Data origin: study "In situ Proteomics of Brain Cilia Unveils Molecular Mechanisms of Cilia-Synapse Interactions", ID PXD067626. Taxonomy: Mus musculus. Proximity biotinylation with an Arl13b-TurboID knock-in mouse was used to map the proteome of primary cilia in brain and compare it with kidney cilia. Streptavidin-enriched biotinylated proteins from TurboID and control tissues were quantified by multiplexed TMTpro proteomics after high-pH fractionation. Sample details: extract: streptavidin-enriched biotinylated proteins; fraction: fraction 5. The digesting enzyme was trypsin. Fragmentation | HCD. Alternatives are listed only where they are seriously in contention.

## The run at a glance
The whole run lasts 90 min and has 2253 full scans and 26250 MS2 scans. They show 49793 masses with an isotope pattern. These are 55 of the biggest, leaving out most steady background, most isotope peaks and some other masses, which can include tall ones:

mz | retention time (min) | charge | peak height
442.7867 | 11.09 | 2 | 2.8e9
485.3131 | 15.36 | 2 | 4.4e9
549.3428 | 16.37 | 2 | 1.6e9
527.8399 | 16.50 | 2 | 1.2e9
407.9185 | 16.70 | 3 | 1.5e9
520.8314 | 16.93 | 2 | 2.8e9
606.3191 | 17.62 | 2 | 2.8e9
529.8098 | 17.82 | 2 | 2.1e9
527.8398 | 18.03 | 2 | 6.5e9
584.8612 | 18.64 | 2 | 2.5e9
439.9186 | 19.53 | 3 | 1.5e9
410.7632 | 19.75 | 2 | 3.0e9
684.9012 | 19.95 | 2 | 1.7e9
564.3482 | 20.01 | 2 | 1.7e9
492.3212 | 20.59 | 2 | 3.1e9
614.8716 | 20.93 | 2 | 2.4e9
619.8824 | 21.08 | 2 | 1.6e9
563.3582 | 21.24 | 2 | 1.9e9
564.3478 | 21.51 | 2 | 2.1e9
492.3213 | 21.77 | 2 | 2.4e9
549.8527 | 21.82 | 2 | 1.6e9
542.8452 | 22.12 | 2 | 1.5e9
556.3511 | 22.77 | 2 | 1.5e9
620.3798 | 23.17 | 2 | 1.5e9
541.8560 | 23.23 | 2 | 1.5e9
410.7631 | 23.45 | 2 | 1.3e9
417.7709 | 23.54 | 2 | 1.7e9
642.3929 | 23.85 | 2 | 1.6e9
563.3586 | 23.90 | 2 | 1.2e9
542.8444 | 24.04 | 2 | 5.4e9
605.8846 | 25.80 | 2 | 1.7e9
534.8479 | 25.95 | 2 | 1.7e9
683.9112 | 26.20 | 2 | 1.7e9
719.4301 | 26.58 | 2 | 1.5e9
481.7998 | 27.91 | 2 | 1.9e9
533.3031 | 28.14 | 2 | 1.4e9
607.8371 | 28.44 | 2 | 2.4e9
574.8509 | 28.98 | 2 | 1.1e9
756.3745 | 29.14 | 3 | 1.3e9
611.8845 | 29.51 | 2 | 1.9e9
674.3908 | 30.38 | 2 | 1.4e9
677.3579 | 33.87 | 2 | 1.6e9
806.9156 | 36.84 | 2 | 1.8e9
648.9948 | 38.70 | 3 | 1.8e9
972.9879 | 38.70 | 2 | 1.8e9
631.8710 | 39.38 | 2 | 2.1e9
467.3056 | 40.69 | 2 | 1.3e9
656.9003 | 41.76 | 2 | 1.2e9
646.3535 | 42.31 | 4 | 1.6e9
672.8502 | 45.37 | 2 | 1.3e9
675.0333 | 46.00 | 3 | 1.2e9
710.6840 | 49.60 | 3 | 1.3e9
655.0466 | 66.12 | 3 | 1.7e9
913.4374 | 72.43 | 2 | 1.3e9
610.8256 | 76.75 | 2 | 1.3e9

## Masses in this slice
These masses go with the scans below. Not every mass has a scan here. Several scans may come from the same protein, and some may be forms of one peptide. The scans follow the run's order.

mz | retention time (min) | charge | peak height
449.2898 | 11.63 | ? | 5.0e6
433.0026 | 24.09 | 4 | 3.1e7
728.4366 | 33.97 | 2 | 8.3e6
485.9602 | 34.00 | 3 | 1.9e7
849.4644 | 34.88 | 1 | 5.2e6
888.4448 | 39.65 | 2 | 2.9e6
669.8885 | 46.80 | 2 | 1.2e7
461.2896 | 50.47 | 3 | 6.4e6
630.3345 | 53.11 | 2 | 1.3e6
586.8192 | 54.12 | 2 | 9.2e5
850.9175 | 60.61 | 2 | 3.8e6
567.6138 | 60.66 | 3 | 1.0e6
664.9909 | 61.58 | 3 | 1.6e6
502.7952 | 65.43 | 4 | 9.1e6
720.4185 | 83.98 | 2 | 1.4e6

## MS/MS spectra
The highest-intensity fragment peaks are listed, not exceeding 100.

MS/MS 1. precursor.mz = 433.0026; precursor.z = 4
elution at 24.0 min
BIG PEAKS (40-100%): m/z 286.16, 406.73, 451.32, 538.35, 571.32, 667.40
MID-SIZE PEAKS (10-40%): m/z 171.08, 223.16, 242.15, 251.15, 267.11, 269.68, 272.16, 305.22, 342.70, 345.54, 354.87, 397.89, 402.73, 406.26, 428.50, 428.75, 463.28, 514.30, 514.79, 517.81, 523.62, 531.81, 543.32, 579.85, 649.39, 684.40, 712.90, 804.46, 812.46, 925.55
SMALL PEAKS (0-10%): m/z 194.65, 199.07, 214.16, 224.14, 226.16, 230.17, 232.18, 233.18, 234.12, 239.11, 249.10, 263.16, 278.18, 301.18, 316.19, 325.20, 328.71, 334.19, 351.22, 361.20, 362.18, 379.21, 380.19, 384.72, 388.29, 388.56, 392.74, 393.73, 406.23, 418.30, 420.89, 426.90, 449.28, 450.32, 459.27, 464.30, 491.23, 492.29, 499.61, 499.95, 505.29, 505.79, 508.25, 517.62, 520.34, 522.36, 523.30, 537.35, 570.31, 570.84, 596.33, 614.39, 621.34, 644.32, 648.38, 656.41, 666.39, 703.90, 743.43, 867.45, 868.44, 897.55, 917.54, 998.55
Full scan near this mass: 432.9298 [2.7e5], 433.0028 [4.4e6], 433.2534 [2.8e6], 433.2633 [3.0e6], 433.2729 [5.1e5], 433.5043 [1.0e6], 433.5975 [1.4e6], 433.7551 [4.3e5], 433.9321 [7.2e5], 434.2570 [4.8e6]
Leading candidate: [+304.2071]-EHIQLHESK[+304.2071]
ID confidence: almost certain, 99%
Source protein: Glycogen debranching enzyme (Agl, F8VPN4)
Annotation: 214.16 is internal IQ-CO, 223.16 is internal HI-CO, 226.16 is y(1)(2+), 239.11 is internal HE-CO, 242.15 is internal IQ, 249.10 is internal HE-H2O, 251.15 is internal HI, 267.11 is internal HE, 269.68 is y(2)(2+), 286.16 is b(2)(2+), 305.22 is whole tag, 325.20 is y(3)-H2O(2+), 342.70 is b(3)(2+), 354.87 is b(6)(3+), 362.18 is internal LHE-H2O, 379.21 is internal HIQ, 380.19 is internal LHE, 393.73 is y(4)-H2O(2+), 397.89 is b(7)(3+), 402.73 is y(4)(2+), 406.26 is a(1), 406.73 is b(4)(2+), 426.90 is b(8)(3+), 428.50 is p-H2O(4+), 428.75 is p-NH3(4+), 451.32 is y(1), 459.27 is y(5)(2+), 463.28 is b(5)(2+), 492.29 is internal HIQL, 508.25 is internal QLHE, 514.30 is y(6)-H2O(2+), 514.79 is y(6)-NH3(2+), 520.34 is y(2)-H2O, 523.30 is y(6)(2+), 531.81 is b(6)(2+), 538.35 is y(2), 543.32 is a(2), 570.84 is y(7)-H2O(2+), 571.32 is b(2), 579.85 is y(7)(2+), 596.33 is b(7)(2+), 648.38 is y(8)(2+), 649.39 is y(3)-H2O, 656.41 is a(3), 666.39 is b(3)-H2O, 667.40 is y(3), 684.40 is b(3), 804.46 is y(4), 812.46 is b(4), 897.55 is a(5), 917.54 is y(5), 925.55 is b(5)

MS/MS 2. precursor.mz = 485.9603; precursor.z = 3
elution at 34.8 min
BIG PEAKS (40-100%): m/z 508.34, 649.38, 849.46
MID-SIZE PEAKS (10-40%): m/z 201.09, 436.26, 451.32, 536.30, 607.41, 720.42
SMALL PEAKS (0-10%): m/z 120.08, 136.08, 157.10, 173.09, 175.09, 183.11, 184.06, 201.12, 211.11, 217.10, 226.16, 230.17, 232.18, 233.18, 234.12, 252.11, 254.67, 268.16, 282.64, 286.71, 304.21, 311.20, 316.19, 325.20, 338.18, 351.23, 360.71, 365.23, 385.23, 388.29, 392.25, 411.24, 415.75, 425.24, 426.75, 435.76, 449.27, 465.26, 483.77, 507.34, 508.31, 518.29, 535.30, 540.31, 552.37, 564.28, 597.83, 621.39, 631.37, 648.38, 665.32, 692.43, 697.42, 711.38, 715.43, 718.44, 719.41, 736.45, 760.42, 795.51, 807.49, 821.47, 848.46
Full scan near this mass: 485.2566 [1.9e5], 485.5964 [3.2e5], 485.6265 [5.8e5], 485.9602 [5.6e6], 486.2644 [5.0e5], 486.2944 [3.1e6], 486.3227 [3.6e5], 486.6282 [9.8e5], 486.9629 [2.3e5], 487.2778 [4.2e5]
Leading candidate: [+304.2071]-SGSIAEVGK[+304.2071]
ID confidence: almost certain, 99%
Source protein: Glycogen debranching enzyme (Agl, F8VPN4)
Annotation: 157.10 is internal VG, 173.09 is internal AE-CO, 183.11 is internal SI-H2O, 201.09 is internal AE, 201.12 is internal SI, 226.16 is y(1)(2+), 254.67 is y(2)(2+), 304.21 is y(3)(2+), 392.25 is b(1), 449.27 is b(2), 451.32 is y(1), 508.34 is y(2), 518.29 is b(3)-H2O, 536.30 is b(3), 607.41 is y(3), 621.39 is a(4), 631.37 is b(4)-H2O, 649.38 is b(4), 692.43 is a(5), 718.44 is y(4)-H2O, 720.42 is b(5), 736.45 is y(4), 807.49 is y(5), 821.47 is a(6), 849.46 is b(6)

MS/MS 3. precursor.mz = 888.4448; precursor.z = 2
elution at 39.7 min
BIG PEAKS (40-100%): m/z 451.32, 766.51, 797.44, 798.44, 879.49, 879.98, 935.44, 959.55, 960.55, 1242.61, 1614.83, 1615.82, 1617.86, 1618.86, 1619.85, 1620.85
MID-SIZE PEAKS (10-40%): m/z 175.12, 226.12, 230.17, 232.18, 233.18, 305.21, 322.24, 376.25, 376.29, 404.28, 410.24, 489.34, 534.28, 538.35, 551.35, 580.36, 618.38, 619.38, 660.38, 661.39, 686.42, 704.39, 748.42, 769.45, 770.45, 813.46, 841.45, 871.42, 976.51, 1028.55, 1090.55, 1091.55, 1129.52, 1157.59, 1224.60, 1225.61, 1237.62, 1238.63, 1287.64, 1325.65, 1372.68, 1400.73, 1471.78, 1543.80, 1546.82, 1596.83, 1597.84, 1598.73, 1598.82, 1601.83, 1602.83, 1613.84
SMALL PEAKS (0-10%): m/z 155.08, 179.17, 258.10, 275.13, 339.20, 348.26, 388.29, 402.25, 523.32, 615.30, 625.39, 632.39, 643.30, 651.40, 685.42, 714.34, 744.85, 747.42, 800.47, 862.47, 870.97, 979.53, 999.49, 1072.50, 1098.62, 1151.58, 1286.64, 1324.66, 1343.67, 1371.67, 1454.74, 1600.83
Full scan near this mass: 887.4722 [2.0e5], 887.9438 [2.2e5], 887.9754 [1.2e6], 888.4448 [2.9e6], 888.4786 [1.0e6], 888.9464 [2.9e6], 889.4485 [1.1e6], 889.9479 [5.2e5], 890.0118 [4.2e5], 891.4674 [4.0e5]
Leading candidate: [+304.2071]-NDLGHPFC[+57.0215]ENLR
ID confidence: highly likely, 90%
Source protein: Glycogen debranching enzyme (Agl, F8VPN4)
Annotation: 175.12 is y(1), 305.21 is whole tag, 402.25 is y(3), 534.28 is b(2), 704.39 is b(4), 744.85 is b(10)(2+), 813.46 is a(5), 841.45 is b(5), 935.44 is y(7), 1072.50 is y(8), 1129.52 is y(9), 1224.60 is y(10)-H2O, 1242.61 is y(10)

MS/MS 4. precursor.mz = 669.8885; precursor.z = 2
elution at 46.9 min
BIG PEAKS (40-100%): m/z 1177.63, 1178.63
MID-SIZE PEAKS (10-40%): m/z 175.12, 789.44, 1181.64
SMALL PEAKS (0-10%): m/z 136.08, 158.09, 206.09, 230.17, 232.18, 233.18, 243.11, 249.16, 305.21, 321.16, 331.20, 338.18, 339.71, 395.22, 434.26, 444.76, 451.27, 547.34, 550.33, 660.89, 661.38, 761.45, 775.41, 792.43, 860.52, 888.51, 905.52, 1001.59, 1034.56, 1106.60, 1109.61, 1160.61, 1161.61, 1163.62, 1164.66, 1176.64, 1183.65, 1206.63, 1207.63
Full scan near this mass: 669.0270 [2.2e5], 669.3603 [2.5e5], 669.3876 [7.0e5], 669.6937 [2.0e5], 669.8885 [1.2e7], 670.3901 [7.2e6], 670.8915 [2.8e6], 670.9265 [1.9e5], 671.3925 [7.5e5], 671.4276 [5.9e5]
Leading candidate: [+304.2071]-ELNQVLYR
ID confidence: almost certain, 99%
Source protein: Glycogen debranching enzyme (Agl, F8VPN4)
Annotation: 136.08 is imm. Y, 158.09 is y(1)-NH3, 175.12 is y(1), 305.21 is whole tag, 321.16 is y(2)-NH3, 338.18 is y(2), 434.26 is b(1), 451.27 is y(3), 547.34 is b(2), 550.33 is y(4), 660.89 is p-H2O(2+), 661.38 is b(3), 761.45 is a(4), 775.41 is y(6)-NH3, 789.44 is b(4), 792.43 is y(6), 860.52 is a(5), 888.51 is b(5), 905.52 is y(7), 1001.59 is b(6), 1164.66 is b(7)

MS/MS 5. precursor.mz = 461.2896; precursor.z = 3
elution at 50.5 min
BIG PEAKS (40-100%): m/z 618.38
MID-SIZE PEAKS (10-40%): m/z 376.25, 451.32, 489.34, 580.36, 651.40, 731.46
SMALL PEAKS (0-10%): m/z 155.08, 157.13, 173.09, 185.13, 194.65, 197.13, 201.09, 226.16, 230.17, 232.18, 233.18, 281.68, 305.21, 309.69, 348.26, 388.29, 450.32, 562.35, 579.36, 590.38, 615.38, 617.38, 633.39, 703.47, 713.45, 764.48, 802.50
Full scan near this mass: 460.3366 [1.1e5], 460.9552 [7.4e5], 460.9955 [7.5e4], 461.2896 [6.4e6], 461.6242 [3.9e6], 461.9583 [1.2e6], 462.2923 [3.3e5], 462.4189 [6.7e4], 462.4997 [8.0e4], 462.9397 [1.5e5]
Leading candidate: [+304.2071]-ALEIAEK[+304.2071]
ID confidence: almost certain, 99%
Source protein: Glycogen debranching enzyme (Agl, F8VPN4)
Annotation: 157.13 is internal IA-CO, 173.09 is internal AE-CO, 185.13 is internal IA, 201.09 is internal AE, 226.16 is y(1)(2+), 281.68 is y(2)-H2O(2+), 305.21 is whole tag, 348.26 is a(1), 376.25 is b(1), 451.32 is y(1), 489.34 is b(2), 562.35 is y(2)-H2O, 580.36 is y(2), 590.38 is a(3), 618.38 is b(3), 633.39 is y(3)-H2O, 651.40 is y(3), 703.47 is a(4), 713.45 is b(4)-H2O, 731.46 is b(4), 764.48 is y(4), 802.50 is b(5)

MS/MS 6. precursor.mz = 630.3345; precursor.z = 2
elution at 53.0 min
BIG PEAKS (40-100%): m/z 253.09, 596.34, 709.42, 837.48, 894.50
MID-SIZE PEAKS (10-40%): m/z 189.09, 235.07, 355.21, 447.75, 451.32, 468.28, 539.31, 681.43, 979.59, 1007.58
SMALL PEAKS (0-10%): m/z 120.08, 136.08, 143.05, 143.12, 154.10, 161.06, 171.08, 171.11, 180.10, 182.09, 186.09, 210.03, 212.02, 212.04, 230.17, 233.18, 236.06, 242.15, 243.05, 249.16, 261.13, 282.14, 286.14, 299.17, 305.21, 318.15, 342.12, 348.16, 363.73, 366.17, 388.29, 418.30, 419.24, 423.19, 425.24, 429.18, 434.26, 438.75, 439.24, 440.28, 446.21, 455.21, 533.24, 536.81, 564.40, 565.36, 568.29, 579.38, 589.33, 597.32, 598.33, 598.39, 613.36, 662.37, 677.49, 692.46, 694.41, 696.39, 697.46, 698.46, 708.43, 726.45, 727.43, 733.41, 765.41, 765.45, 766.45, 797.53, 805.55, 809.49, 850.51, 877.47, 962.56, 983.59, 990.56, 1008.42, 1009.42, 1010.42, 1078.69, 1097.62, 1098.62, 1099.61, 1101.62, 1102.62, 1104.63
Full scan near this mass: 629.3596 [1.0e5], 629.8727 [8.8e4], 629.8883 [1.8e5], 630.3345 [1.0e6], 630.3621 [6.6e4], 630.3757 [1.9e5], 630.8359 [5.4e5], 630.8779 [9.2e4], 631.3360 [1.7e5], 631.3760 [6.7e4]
Leading candidate: [+304.2071]-YAGLQGLM[+15.9949]S
ID confidence: almost certain, 99%
Source protein: Glycogen debranching enzyme (Agl, F8VPN4)
Annotation: 136.08 is imm. Y, 143.12 is internal GL-CO, 171.11 is internal GL, 186.09 is internal QG, 189.09 is y(2)-CH4SO, 235.07 is y(2)-H2O, 242.15 is internal LQ, 253.09 is y(2), 261.13 is internal LM[+15.9949], 299.17 is internal GLQ, 305.21 is whole tag, 318.15 is internal GLM[+15.9949], 348.16 is y(3)-H2O, 366.17 is y(3), 423.19 is y(4), 440.28 is a(1), 446.21 is internal QGLM[+15.9949], 468.28 is b(1), 533.24 is y(5)-H2O, 539.31 is b(2), 596.34 is b(3), 598.33 is p-CH4SO(2+), 681.43 is a(4), 709.42 is b(4), 809.49 is a(5), 837.48 is b(5), 877.47 is b(6)-NH3, 894.50 is b(6), 979.59 is a(7), 990.56 is b(7)-NH3, 1007.58 is b(7)

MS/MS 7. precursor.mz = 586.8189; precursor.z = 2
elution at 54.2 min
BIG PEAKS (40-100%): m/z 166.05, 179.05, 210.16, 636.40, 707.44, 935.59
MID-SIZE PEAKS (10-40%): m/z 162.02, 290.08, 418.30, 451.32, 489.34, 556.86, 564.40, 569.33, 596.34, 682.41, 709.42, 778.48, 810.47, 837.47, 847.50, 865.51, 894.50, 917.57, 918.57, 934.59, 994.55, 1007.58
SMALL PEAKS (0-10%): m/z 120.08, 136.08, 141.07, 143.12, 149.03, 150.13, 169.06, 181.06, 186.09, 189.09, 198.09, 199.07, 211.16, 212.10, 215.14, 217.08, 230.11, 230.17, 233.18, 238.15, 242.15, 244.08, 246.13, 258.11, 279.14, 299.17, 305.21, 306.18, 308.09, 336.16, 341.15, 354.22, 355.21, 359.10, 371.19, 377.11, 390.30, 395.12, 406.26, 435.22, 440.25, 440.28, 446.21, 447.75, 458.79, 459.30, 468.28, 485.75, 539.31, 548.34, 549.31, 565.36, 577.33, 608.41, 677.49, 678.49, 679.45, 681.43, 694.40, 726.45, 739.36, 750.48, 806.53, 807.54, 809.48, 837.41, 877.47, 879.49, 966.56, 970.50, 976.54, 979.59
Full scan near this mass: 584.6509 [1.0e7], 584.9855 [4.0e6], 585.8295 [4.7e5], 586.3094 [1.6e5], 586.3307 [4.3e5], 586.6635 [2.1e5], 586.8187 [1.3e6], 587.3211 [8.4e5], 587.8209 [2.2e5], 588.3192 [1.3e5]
Compared with scan 6, the neutral mass is about 87.03 Da lighter. Recurring here: scan 6's b(1), b(2), b(3), b(4), b(5), b(6) and b(7). Moved by the same mass: that scan's y(2) to 166.05 (y(1) here), y(3) to 279.14 (y(2) here), y(4) to 336.16 (y(3) here).
Leading candidate: [+304.2071]-YAGLQGLM[+15.9949]
ID confidence: almost certain, 99%
Source protein: Glycogen debranching enzyme (Agl, F8VPN4)
Annotation: 136.08 is imm. Y, 166.05 is y(1), 215.14 is y(2)-CH4SO, 279.14 is y(2), 305.21 is whole tag, 336.16 is y(3), 440.28 is a(1), 446.21 is y(4)-H2O, 468.28 is b(1), 539.31 is b(2), 596.34 is b(3), 681.43 is a(4), 709.42 is b(4), 809.48 is a(5), 837.47 is b(5), 877.47 is b(6)-NH3, 894.50 is b(6), 979.59 is a(7), 1007.58 is b(7)

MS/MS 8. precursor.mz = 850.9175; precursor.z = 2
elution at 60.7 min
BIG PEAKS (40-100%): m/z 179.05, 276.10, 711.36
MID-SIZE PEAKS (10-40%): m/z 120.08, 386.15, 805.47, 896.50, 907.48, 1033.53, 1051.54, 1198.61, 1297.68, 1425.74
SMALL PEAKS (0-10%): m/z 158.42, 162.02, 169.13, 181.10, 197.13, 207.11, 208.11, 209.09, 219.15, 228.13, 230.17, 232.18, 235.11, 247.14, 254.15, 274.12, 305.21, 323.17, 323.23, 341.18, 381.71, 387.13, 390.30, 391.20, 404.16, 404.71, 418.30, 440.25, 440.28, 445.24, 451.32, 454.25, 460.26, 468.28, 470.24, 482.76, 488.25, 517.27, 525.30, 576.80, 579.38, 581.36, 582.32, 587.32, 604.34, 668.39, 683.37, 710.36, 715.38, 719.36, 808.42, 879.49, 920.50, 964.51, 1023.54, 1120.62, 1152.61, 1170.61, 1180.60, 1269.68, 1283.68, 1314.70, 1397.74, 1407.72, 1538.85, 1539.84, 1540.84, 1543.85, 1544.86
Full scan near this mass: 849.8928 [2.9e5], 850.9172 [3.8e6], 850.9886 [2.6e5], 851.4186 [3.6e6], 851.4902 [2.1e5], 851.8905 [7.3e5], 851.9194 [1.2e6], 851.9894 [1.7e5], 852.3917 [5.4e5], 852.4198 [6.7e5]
Leading candidate: [+304.2071]-YGGEPVGSFVQPC[+57.0215]
ID confidence: almost certain, 99%
Source protein: Glycogen debranching enzyme (Agl, F8VPN4)
Annotation: 120.08 is imm. F, 169.13 is internal PV-CO, 179.05 is y(1), 197.13 is internal PV, 207.11 is internal SF-CO, 219.15 is internal FV-CO, 228.13 is internal VQ, 235.11 is internal SF, 247.14 is internal FV, 254.15 is internal PVG, 276.10 is y(2), 305.21 is whole tag, 341.18 is internal PVGS, 386.15 is y(3)-H2O, 387.13 is y(3)-NH3, 391.20 is internal VGSF, 404.16 is y(3), 440.28 is a(1), 468.28 is b(1), 488.25 is internal PVGSF, 525.30 is b(2), 582.32 is b(3), 587.32 is internal PVGSFV, 683.37 is a(4), 711.36 is b(4), 808.42 is b(5), 879.49 is a(6), 907.48 is b(6), 964.51 is b(7), 1023.54 is a(8), 1033.53 is b(8)-H2O, 1051.54 is b(8), 1170.61 is a(9), 1180.60 is b(9)-H2O, 1198.61 is b(9), 1269.68 is a(10), 1297.68 is b(10), 1397.74 is a(11), 1407.72 is b(11)-H2O, 1425.74 is b(11)

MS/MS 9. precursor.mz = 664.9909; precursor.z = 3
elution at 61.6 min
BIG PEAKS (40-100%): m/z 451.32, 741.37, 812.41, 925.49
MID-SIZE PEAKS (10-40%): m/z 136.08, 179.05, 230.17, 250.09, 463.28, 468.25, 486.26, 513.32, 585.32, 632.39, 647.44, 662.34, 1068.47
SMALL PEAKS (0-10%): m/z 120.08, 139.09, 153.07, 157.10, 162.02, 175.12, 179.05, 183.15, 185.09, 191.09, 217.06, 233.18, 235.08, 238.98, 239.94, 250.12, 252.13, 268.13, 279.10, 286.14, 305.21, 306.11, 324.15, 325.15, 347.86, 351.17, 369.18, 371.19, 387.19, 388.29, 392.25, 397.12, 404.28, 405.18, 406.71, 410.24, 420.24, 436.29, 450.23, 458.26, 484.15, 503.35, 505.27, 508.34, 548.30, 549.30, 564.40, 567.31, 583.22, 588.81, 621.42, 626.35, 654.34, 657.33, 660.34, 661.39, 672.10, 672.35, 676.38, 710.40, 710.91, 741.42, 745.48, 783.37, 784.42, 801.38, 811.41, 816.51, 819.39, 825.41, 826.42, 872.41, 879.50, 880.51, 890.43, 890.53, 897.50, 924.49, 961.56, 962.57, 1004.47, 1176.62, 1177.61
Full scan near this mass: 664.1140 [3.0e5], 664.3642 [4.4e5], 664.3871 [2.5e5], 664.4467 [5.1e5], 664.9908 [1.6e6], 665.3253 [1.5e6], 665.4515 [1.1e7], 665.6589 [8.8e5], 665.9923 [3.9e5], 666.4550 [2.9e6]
Leading candidate: [+304.2071]-SAYDALPSTTVVSM[+15.9949]AC[+57.0215]
ID confidence: almost certain, 99%
Source protein: Glycogen debranching enzyme (Agl, F8VPN4)
Annotation: 136.08 is imm. Y, 157.10 is internal PS-CO, 179.05 is y(1), 185.09 is internal PS, 217.06 is internal SM[+15.9949]-H2O, 235.08 is internal SM[+15.9949], 250.09 is y(2), 268.13 is internal PST-H2O, 279.10 is internal YD, 286.14 is internal PST, 305.21 is whole tag, 306.11 is internal SM[+15.9949]A, 387.19 is internal PSTT, 392.25 is b(1), 397.12 is y(3), 405.18 is internal VSM[+15.9949]A, 463.28 is b(2), 484.15 is y(4), 486.26 is internal PSTTV, 583.22 is y(5), 585.32 is internal PSTTVV, 626.35 is b(3), 741.37 is b(4), 784.42 is a(5), 812.41 is b(5), 897.50 is a(6), 925.49 is b(6), 1004.47 is y(10)-CH4SO, 1068.47 is y(10)

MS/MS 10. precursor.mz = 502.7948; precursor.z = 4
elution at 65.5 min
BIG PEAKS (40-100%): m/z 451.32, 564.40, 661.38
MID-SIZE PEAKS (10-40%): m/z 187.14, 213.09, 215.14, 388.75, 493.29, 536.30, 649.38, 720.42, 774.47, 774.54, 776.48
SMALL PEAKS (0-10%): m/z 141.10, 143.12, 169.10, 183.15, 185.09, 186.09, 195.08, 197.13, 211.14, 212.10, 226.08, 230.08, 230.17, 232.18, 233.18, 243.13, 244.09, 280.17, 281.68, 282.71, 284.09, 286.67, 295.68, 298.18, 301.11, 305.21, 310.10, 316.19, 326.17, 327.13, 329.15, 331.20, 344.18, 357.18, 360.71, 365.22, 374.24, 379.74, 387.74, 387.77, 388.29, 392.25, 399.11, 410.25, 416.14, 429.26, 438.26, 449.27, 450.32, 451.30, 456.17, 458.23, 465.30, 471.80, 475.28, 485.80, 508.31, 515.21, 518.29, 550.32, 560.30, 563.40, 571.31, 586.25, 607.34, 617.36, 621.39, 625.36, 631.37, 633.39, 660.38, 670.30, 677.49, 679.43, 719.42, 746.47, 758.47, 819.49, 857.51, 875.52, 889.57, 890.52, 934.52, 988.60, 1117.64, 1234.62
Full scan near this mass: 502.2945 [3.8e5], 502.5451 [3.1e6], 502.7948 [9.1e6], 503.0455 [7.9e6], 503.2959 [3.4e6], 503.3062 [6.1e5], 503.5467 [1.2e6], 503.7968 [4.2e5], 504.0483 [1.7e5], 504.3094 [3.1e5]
Leading candidate: [+304.2071]-SGSLAVDNADPILK[+304.2071]
ID confidence: almost certain, 99%
Source protein: Glycogen debranching enzyme (Agl, F8VPN4)
Annotation: 183.15 is internal PI-CO, 185.09 is internal DP-CO, 186.09 is internal NA, 211.14 is internal PI, 213.09 is internal DP, 230.08 is internal DN, 282.71 is y(2)(2+), 301.11 is internal DNA, 305.21 is whole tag, 326.17 is internal DPI, 329.15 is internal VDN, 387.77 is y(4)(2+), 392.25 is b(1), 416.14 is internal DNAD, 449.27 is b(2), 451.32 is y(1), 471.80 is y(6)-H2O(2+), 508.31 is a(3), 518.29 is b(3)-H2O, 536.30 is b(3), 564.40 is y(2), 621.39 is a(4), 631.37 is b(4)-H2O, 649.38 is b(4), 677.49 is y(3), 720.42 is b(5), 774.54 is y(4), 819.49 is b(6), 889.57 is y(5), 934.52 is b(7), 1234.62 is b(10)

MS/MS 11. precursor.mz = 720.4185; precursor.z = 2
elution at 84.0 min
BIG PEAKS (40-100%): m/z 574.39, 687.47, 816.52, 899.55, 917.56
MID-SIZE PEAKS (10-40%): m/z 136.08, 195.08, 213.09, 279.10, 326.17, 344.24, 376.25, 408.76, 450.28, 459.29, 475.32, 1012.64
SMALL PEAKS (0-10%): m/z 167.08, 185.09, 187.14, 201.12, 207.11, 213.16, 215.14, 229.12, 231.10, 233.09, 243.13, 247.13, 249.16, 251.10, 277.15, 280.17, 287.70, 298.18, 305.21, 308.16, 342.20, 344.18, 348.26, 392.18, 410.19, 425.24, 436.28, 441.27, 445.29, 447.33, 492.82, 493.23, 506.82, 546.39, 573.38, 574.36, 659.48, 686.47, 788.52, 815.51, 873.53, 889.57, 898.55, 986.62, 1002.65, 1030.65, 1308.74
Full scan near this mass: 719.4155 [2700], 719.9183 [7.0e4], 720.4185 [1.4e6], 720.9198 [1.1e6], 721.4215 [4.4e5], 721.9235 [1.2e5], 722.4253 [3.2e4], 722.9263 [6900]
Leading candidate: [+304.2071]-AVVLETLYDL
ID confidence: almost certain, 99%
Source protein: Glycogen debranching enzyme (Agl, F8VPN4)
Annotation: 136.08 is imm. Y, 187.14 is internal TL-CO, 213.09 is internal ET-H2O, 213.16 is internal VL, 215.14 is internal TL, 229.12 is y(2)-H2O, 231.10 is internal ET, 243.13 is internal LE, 247.13 is y(2), 249.16 is internal LY-CO, 251.10 is internal YD-CO, 277.15 is internal LY, 279.10 is internal YD, 305.21 is whole tag, 326.17 is internal LET-H2O, 342.20 is internal VLE, 344.18 is internal LET, 348.26 is a(1), 376.25 is b(1), 392.18 is y(3)-H2O, 410.19 is y(3), 447.33 is a(2), 475.32 is b(2), 493.23 is internal TLYD, 546.39 is a(3), 574.39 is b(3), 659.48 is a(4), 687.47 is b(4), 788.52 is a(5), 816.52 is b(5), 889.57 is a(6), 899.55 is b(6)-H2O, 917.56 is b(6), 1002.65 is a(7), 1012.64 is b(7)-H2O, 1030.65 is b(7), 1308.74 is b(9)

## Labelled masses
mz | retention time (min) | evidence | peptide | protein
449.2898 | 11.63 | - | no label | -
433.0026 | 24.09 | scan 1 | [+304.2071]-EHIQLHESK[+304.2071] | Agl
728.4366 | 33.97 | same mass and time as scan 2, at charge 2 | [+304.2071]-SGSIAEVGK[+304.2071] | Agl
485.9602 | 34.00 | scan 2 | [+304.2071]-SGSIAEVGK[+304.2071] | Agl
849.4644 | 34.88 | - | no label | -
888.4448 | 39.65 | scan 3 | [+304.2071]-NDLGHPFC[+57.0215]ENLR | Agl
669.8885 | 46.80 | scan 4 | [+304.2071]-ELNQVLYR | Agl
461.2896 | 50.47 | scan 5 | [+304.2071]-ALEIAEK[+304.2071] | Agl
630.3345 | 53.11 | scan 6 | [+304.2071]-YAGLQGLM[+15.9949]S | Agl
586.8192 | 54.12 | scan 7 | [+304.2071]-YAGLQGLM[+15.9949] | Agl
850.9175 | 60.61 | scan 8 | [+304.2071]-YGGEPVGSFVQPC[+57.0215] | Agl
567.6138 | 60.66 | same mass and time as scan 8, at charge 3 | [+304.2071]-YGGEPVGSFVQPC[+57.0215] | Agl
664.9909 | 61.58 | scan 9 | [+304.2071]-SAYDALPSTTVVSM[+15.9949]AC[+57.0215] | Agl
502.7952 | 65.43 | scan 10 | [+304.2071]-SGSLAVDNADPILK[+304.2071] | Agl
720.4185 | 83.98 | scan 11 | [+304.2071]-AVVLETLYDL | Agl

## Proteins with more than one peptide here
- Scans 1, 2, 3, 4, 5, 6, 7, 8, 9, 10 and 11: 11 peptides of Glycogen debranching enzyme (Agl, F8VPN4). These scans cover residues 596-608, 636-651, 808-816, 876-889, 903-910, 933-941, 950-961, 978-986, 1400-1406 and 1523-1532 of its 1532 residues.